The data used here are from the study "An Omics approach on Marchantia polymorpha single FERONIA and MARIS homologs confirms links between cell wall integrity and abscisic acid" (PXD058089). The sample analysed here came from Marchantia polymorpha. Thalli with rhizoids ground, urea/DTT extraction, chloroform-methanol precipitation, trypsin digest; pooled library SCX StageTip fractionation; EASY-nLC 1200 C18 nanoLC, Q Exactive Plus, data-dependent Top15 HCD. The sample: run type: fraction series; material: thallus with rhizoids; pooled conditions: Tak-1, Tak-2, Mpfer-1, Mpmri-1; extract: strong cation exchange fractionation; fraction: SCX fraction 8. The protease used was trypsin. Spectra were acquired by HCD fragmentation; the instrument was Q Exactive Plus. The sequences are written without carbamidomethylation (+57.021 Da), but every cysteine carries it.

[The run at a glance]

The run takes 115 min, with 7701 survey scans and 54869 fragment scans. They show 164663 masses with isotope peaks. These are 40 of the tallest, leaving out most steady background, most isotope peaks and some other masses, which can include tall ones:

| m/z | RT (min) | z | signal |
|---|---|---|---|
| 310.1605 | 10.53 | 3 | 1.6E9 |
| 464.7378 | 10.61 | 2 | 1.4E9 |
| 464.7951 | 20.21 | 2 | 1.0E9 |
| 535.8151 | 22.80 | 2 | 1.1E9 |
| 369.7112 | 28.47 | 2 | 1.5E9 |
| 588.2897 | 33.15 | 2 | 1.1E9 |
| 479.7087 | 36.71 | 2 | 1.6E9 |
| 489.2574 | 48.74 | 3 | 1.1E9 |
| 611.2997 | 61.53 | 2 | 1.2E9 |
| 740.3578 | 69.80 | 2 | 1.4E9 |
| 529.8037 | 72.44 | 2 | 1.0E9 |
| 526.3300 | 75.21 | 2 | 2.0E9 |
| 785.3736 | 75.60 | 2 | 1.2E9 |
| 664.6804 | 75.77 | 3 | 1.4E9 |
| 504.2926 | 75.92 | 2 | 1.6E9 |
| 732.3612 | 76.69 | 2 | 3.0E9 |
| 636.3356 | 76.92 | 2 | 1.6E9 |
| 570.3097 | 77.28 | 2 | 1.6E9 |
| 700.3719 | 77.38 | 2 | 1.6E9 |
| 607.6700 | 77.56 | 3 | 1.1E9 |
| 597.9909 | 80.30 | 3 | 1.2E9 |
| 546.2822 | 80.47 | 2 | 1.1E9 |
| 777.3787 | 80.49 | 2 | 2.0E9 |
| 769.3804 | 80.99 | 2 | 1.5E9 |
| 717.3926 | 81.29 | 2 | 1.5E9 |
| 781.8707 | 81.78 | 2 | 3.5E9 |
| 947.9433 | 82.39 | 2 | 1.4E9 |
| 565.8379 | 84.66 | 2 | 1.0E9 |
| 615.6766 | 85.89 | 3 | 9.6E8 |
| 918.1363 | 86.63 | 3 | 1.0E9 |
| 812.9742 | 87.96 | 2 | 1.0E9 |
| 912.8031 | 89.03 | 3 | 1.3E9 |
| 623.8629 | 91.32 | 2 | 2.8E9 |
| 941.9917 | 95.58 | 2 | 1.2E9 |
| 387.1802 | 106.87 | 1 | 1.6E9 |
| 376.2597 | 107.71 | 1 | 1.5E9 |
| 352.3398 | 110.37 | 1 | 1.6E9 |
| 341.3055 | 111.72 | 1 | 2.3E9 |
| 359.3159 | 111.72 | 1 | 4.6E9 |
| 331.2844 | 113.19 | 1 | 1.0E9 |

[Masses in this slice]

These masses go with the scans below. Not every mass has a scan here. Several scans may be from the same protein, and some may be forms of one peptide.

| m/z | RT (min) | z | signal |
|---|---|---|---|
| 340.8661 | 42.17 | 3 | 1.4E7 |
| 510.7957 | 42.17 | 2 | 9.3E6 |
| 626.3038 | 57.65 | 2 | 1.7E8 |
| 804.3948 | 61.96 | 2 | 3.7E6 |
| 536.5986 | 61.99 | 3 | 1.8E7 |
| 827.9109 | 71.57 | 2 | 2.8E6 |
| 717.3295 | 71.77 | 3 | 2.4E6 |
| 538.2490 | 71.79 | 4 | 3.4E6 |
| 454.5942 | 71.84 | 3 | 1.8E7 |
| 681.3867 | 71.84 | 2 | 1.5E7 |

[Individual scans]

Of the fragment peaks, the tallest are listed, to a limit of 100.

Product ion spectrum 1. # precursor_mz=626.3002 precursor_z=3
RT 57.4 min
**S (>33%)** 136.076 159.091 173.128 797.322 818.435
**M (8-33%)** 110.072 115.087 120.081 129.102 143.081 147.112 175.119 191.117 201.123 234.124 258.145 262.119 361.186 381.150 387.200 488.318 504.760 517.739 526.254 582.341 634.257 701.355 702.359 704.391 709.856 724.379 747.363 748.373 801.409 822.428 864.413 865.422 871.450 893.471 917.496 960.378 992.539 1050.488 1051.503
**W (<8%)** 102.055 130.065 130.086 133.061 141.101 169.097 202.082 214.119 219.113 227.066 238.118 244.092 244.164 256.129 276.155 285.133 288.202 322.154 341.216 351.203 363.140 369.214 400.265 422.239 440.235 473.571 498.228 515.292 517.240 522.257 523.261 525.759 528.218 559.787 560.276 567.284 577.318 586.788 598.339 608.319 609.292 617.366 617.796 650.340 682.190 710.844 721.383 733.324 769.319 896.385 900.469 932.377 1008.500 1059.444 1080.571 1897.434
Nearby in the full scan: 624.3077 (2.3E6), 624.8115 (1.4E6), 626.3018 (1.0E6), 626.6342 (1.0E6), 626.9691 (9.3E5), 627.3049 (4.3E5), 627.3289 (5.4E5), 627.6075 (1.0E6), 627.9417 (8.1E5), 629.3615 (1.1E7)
Sequences that fit:
1) RM[Oxidation]NDTYYVNSETVLR, 0.99
Source protein: phenylalanine--tRNA ligase (AXG93_4102s1080, A0A176VW54)
Assigned peaks: imm E (102.055), imm Y (136.076), y1 (175.119), y2 (288.202), y4 (488.318), y5 (617.366), b5 (634.257), y6 (704.391), b6-CH4SO (733.324), b6 (797.322), y7-NH3 (801.409), y7 (818.435), b7-CH4SO (896.385), y8-NH3 (900.469), y8 (917.496), b7 (960.378), b8 (1059.444), y9 (1080.571)
Apparently also in the isolation window: DQHFFTSIEK/2 at m/z 626.30, with y1 (147.112), b2 (244.092), y2 (276.155), b3 (381.150), b4 (528.218), y5 (577.318), y7 (871.450)

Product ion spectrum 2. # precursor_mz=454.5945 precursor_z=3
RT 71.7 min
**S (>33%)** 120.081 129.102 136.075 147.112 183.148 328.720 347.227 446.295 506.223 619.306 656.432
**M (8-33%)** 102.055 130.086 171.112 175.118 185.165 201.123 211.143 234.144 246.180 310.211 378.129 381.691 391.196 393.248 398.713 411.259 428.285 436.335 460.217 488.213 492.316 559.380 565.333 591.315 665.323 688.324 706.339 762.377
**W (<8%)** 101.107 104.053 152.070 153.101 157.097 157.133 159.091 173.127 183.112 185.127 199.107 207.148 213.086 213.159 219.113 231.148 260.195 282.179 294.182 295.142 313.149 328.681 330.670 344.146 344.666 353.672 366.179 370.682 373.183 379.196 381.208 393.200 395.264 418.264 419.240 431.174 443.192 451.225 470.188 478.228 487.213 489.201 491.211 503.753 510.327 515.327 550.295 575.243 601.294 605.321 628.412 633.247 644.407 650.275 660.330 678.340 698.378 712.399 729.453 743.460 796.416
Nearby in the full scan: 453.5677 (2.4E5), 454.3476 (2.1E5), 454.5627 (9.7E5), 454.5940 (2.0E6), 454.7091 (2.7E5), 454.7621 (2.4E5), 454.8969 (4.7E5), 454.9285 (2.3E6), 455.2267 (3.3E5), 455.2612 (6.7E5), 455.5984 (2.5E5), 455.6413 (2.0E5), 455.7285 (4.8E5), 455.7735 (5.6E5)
Sequences that fit:
1) KFDDLSPIVTVK, 0.99
Source protein: phenylalanine--tRNA ligase (AXG93_4102s1080, A0A176VW54)
Assigned peaks: a1 (101.107), imm F (120.081), y1-H2O (129.102), y1-NH3 (130.086), y1 (147.112), int LS-CO (173.127), int LS-H2O (183.112), int PI-CO (183.148), int IV-CO (185.165), int LS (201.123), int PI (211.143), int IV (213.159), y2 (246.180), int PIV (310.211), y6^2+ (328.720), int DDL (344.146), b6-H2O^2+ (344.666), y3 (347.227), b6^2+ (353.672), b3-H2O (373.183), int FDD (378.129), b3 (391.196), int LSPI (411.259), y4-H2O (428.285), int DDLS (431.174), y4 (446.295), a4 (478.228), b4-H2O (488.213), int FDDL (491.211), b4 (506.223), int PIVTV (510.327), y5 (559.380), a5 (591.315), b5-H2O (601.294), b5 (619.306), y6 (656.432), a6 (678.340), b6-H2O (688.324), b6 (706.339), y7 (743.460)
Apparently also in the isolation window: KEDNYFFALSK/3 at m/z 454.56, with y2 (234.144), y4 (418.264), b4 (487.213), y5 (565.333), b5 (650.275), y6 (712.399)

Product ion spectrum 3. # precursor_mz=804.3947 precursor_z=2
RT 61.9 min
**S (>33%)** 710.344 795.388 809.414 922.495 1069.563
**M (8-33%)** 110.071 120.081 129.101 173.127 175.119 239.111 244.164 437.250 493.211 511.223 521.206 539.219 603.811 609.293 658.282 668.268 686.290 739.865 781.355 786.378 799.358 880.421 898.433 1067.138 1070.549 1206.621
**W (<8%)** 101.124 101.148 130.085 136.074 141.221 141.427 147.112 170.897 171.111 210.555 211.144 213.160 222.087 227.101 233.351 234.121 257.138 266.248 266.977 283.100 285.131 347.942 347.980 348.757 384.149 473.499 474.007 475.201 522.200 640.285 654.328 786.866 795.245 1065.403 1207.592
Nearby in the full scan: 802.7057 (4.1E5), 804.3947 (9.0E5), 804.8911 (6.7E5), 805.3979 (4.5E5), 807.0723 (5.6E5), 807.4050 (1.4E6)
Sequences that fit:
1) EGNTHFLVTGDVYR, 0.99
Source protein: phenylalanine--tRNA ligase (AXG93_4102s1080, A0A176VW54)
Assigned peaks: imm H (110.071), imm F (120.081), imm Y (136.074), y1 (175.119), int LV (213.160), int TH (239.111), int HF-CO (257.138), b3-H2O (283.100), int HF (285.131), b4-H2O (384.149), y3 (437.250), a5 (511.223), b5-H2O (521.206), b5-NH3 (522.200), b5 (539.219), y10^2+ (603.811), y5 (609.293), y11^2+ (654.328), b6-H2O (668.268), b6 (686.290), y6 (710.344), y13^2+ (739.865), b7-H2O (781.355), precursor-H2O^2+ (795.388), b7 (799.358), y7 (809.414), b8-H2O (880.421), b8 (898.433), y8 (922.495), y9 (1069.563), y10 (1206.621)

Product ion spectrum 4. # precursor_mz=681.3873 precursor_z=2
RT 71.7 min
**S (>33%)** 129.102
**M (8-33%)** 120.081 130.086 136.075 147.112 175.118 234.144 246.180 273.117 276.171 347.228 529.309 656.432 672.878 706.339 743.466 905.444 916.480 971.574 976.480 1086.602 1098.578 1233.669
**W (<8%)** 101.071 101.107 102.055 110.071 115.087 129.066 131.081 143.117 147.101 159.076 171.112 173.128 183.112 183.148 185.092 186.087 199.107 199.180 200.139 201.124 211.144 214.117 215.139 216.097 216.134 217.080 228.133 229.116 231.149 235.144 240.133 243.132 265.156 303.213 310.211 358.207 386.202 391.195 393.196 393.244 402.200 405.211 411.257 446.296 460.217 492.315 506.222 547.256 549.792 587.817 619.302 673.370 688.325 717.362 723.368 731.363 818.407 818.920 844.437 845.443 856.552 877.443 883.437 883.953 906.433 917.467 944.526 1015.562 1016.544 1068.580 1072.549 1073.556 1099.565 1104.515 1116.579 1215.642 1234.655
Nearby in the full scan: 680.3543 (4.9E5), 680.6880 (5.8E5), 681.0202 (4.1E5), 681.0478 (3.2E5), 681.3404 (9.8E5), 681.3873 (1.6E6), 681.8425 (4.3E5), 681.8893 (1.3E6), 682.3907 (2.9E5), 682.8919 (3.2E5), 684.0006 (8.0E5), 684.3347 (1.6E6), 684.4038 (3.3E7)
Same neutral mass as scan 2, at another charge and at about the same time. Recurring here: that scan's b5, b6, y1, y2, y3, y4, y6 and y7.
Sequences that fit:
1) KFDDLSPIVTVK, 0.99
Source protein: phenylalanine--tRNA ligase (AXG93_4102s1080, A0A176VW54)
Assigned peaks: a1 (101.107), imm F (120.081), y1-H2O (129.102), y1-NH3 (130.086), y1 (147.112), y2 (246.180), b2 (276.171), int PIV (310.211), y3 (347.228), b3 (391.195), b7-H2O^2+ (393.196), b7^2+ (402.200), int LSPI (411.257), y4 (446.296), b4 (506.222), b10-H2O^2+ (549.792), b5 (619.302), y6 (656.432), precursor-NH3^2+ (672.878), b6-H2O (688.325), b6 (706.339), y7 (743.466), y8 (856.552), b8 (916.480), y9 (971.574), y10-H2O (1068.580), y10 (1086.602), b10-H2O (1098.578), b10-NH3 (1099.565), b10 (1116.579), b11 (1215.642), y11 (1233.669)

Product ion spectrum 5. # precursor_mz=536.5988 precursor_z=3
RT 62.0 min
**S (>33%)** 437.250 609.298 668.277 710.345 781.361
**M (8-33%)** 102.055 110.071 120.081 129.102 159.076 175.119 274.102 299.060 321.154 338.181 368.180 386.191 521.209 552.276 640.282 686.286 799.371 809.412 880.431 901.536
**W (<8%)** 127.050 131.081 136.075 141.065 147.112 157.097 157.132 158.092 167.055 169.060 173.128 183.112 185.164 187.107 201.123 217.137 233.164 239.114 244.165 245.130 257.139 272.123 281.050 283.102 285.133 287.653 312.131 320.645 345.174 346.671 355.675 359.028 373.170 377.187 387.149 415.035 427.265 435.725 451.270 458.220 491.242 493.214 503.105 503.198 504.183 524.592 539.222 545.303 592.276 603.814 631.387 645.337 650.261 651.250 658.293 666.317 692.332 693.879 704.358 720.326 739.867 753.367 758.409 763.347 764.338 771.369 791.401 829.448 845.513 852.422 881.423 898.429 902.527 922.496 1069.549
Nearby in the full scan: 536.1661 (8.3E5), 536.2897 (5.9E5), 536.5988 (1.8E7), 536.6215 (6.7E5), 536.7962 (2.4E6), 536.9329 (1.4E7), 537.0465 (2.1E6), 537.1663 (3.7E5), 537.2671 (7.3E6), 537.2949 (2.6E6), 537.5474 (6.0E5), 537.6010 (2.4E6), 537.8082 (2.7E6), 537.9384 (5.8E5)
The same neutral mass as scan 3, in a different charge state and at about the same time. Recurring here: scan 3's y1, y3, y5, y6, y7, y8, y10^2+ and y13^2+.
Sequences that fit:
1) EGNTHFLVTGDVYR, 0.99
Source protein: phenylalanine--tRNA ligase (AXG93_4102s1080, A0A176VW54)
Assigned peaks: a1 (102.055), imm H (110.071), imm F (120.081), imm Y (136.075), y1-NH3 (158.092), a2 (159.076), b2-H2O (169.060), int VT-CO (173.128), y1 (175.119), int VT-H2O (183.112), int VT (201.123), int TH (239.114), int HF-CO (257.139), int GDV (272.123), int TGD (274.102), b3-H2O (283.102), int HF (285.133), y2-NH3 (321.154), y2 (338.181), y6-H2O^2+ (346.671), y6^2+ (355.675), int VTGD (373.170), y3 (437.250), b9-H2O^2+ (491.242), b5-H2O (521.209), b5 (539.222), y4 (552.276), y5-NH3 (592.276), y10^2+ (603.814), y5 (609.298), y11-H2O^2+ (645.337), a6 (658.293), b6-H2O (668.277), b6 (686.286), y6-H2O (692.332), y6 (710.345), y13^2+ (739.867), b7-H2O (781.361), y7-H2O (791.401), b7 (799.371), y7 (809.412), b8-H2O (880.431), y8 (922.496)

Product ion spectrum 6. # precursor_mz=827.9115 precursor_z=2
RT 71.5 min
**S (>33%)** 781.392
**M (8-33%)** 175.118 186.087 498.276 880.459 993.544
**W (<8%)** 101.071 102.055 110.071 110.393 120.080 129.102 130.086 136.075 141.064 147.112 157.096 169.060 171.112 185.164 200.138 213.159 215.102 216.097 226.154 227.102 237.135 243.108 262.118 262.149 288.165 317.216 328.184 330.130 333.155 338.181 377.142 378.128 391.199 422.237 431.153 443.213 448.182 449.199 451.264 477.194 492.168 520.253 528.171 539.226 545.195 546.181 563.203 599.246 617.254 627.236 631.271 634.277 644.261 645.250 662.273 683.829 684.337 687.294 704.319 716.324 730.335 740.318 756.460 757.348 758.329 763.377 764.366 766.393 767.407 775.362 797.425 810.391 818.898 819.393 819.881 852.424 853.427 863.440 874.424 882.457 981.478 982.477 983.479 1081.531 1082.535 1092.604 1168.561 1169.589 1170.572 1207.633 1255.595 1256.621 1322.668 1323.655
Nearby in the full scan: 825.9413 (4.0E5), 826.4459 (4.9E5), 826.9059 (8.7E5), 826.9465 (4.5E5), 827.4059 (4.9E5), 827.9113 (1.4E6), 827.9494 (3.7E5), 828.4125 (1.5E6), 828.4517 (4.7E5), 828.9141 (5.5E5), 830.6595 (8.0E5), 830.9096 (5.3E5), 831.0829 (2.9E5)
Sequences that fit:
1) ANFDDVLVPADHVSR, 0.99
Source protein: phenylalanine--tRNA ligase (AXG93_4102s1080, A0A176VW54)
Assigned peaks: imm H (110.071), imm F (120.080), b2-NH3 (169.060), y1 (175.118), int VL-CO (185.164), b2 (186.087), int VL (213.159), int DV (215.102), int HV (237.135), int NF (262.118), y2 (262.149), int DVL (328.184), int DDV (330.130), b3 (333.155), int NFD (377.142), int FDD (378.128), y7^2+ (391.199), b4-NH3 (431.153), int DDVL (443.213), b4 (448.182), int FDDV (477.194), int NFDD (492.168), y4 (498.276), int PADHV (520.253), b5-H2O (545.195), b5-NH3 (546.181), b5 (563.203), a6 (634.277), b6-H2O (644.261), b6-NH3 (645.250), b6 (662.273), y6 (684.337), b7-H2O (757.348), b7-NH3 (758.329), y7-H2O (763.377), y7-NH3 (764.366), b7 (775.362), y7 (781.392), precursor-H2O^2+ (818.898), precursor-NH3^2+ (819.393), y8-NH3 (863.440), b8 (874.424), y8 (880.459), y9 (993.544), y10 (1092.604), y11 (1207.633), y12 (1322.668)

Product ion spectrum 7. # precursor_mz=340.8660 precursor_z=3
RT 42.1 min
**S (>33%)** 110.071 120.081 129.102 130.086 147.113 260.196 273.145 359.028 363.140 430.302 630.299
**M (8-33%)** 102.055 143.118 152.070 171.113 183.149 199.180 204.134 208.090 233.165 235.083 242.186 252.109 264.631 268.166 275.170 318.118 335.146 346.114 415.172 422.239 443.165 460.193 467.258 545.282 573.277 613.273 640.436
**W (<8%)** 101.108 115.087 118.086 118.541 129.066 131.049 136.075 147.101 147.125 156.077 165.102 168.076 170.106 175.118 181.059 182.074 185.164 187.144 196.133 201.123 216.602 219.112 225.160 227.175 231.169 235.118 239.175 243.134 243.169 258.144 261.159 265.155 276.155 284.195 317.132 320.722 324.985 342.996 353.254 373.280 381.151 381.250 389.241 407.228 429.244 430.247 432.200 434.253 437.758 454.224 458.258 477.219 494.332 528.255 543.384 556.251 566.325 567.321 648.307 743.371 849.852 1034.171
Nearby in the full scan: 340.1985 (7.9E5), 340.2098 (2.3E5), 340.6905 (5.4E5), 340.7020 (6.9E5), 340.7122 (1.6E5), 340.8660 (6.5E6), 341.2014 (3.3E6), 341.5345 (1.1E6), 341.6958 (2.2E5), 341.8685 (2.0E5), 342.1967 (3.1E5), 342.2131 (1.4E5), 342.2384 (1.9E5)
Sequences that fit:
1) ENHPLGILK, 0.99
Source protein: phenylalanine--tRNA ligase (AXG93_4102s1080, A0A176VW54)
Assigned peaks: imm K (101.108), a1 (102.055), imm H (110.071), y1-H2O (129.102), y1-NH3 (130.086), int LG-CO (143.118), y1 (147.113), int LG (171.113), b3-H2O^2+ (182.074), y3^2+ (187.144), int IL-CO (199.180), int IL (227.175), int HP (235.118), y2-H2O (242.186), y2-NH3 (243.169), int NH (252.109), y2 (260.196), int PLG (268.166), int LGI (284.195), y6^2+ (320.722), b3-H2O (363.140), y3 (373.280), b3 (381.151), int PLGI (381.250), y4 (430.302), y8-NH3^2+ (437.758), b4-H2O (460.193), int PLGIL (494.332), y5 (543.384), b5-H2O (573.277), b6-H2O (630.299), y6 (640.436), b6 (648.307)

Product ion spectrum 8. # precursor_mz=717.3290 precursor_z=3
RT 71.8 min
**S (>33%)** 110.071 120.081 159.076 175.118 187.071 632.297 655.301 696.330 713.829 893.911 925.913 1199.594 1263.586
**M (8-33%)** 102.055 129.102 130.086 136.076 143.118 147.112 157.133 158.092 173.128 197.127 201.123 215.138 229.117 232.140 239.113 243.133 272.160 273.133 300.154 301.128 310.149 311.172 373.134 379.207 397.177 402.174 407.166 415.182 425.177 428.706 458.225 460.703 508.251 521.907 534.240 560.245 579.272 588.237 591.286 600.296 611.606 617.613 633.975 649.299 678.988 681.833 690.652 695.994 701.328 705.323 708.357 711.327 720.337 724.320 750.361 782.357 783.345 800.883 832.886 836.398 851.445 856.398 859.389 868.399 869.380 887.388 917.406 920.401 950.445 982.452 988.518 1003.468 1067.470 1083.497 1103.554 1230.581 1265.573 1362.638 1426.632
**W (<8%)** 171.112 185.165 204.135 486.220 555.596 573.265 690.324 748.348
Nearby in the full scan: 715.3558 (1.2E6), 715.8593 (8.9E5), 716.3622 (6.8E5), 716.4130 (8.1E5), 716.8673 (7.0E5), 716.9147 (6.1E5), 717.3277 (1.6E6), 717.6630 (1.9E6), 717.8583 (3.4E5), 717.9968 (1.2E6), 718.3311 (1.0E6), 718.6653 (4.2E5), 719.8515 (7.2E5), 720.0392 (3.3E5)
Sequences that fit:
1) DAIDATHYPVFHQM[Oxidation]EGFR, 0.99
Source protein: phenylalanine--tRNA ligase (AXG93_4102s1080, A0A176VW54)
Assigned peaks: imm E (102.055), imm H (110.071), imm F (120.081), imm Y (136.076), y1-NH3 (158.092), a2 (159.076), y1 (175.118), b2 (187.071), int PV (197.127), int ID-CO (201.123), int ID (229.117), int TH (239.113), a3 (272.160), int HY-CO (273.133), b3 (300.154), int HY (301.128), int ATH (310.149), y3 (379.207), int THY (402.174), b4 (415.182), int DATH (425.177), y7-CH4SO^2+ (428.706), a5 (458.225), y7^2+ (460.703), b5 (486.220), y4 (508.251), y8^2+ (534.240), y5-CH4SO (591.286), y10-CH4SO^2+ (600.296), y15^3+ (617.613), y10^2+ (632.297), y16^3+ (655.301), y17^3+ (678.988), y11-CH4SO^2+ (681.833), precursor-CH4SO^3+ (695.994), a7 (696.330), y11-NH3^2+ (705.323), precursor-H2O^3+ (711.327), y11^2+ (713.829), b7 (724.320), b13^2+ (748.348), y12-CH4SO^2+ (750.361), y12^2+ (782.357), y6 (783.345), y13-CH4SO^2+ (800.883), y13^2+ (832.886), y14-CH4SO^2+ (836.398), y7-CH4SO (856.398), y14-H2O^2+ (859.389), y14^2+ (868.399), b8-H2O (869.380), b8 (887.388), y15-CH4SO^2+ (893.911), y15-NH3^2+ (917.406), y7 (920.401), y15^2+ (925.913), y16^2+ (982.452), y8-CH4SO (1003.468), y8 (1067.470), b10 (1083.497), y10-CH4SO (1199.594), b11 (1230.581), y10 (1263.586)

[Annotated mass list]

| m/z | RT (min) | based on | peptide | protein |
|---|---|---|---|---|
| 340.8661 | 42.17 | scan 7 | ENHPLGILK | phenylalanine--tRNA ligase (A0A176VW54) |
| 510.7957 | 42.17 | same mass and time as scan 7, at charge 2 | ENHPLGILK | phenylalanine--tRNA ligase (A0A176VW54) |
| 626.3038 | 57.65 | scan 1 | RM[Oxidation]NDTYYVNSETVLR | phenylalanine--tRNA ligase (A0A176VW54) |
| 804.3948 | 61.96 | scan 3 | EGNTHFLVTGDVYR | phenylalanine--tRNA ligase (A0A176VW54) |
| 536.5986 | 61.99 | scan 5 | EGNTHFLVTGDVYR | phenylalanine--tRNA ligase (A0A176VW54) |
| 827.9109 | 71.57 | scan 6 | ANFDDVLVPADHVSR | phenylalanine--tRNA ligase (A0A176VW54) |
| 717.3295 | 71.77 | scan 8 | DAIDATHYPVFHQM[Oxidation]EGFR | phenylalanine--tRNA ligase (A0A176VW54) |
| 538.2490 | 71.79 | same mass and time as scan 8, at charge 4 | DAIDATHYPVFHQM[Oxidation]EGFR | phenylalanine--tRNA ligase (A0A176VW54) |
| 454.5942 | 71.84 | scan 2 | KFDDLSPIVTVK | phenylalanine--tRNA ligase (A0A176VW54) |
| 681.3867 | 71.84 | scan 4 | KFDDLSPIVTVK | phenylalanine--tRNA ligase (A0A176VW54) |

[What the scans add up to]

- Scans 1, 2, 3, 4, 5, 6, 7 and 8: 6 peptides of phenylalanine--tRNA ligase (AXG93_4102s1080, A0A176VW54). These scans cover residues 123-131, 148-189, 202-215 and 217-234 of its 504 residues.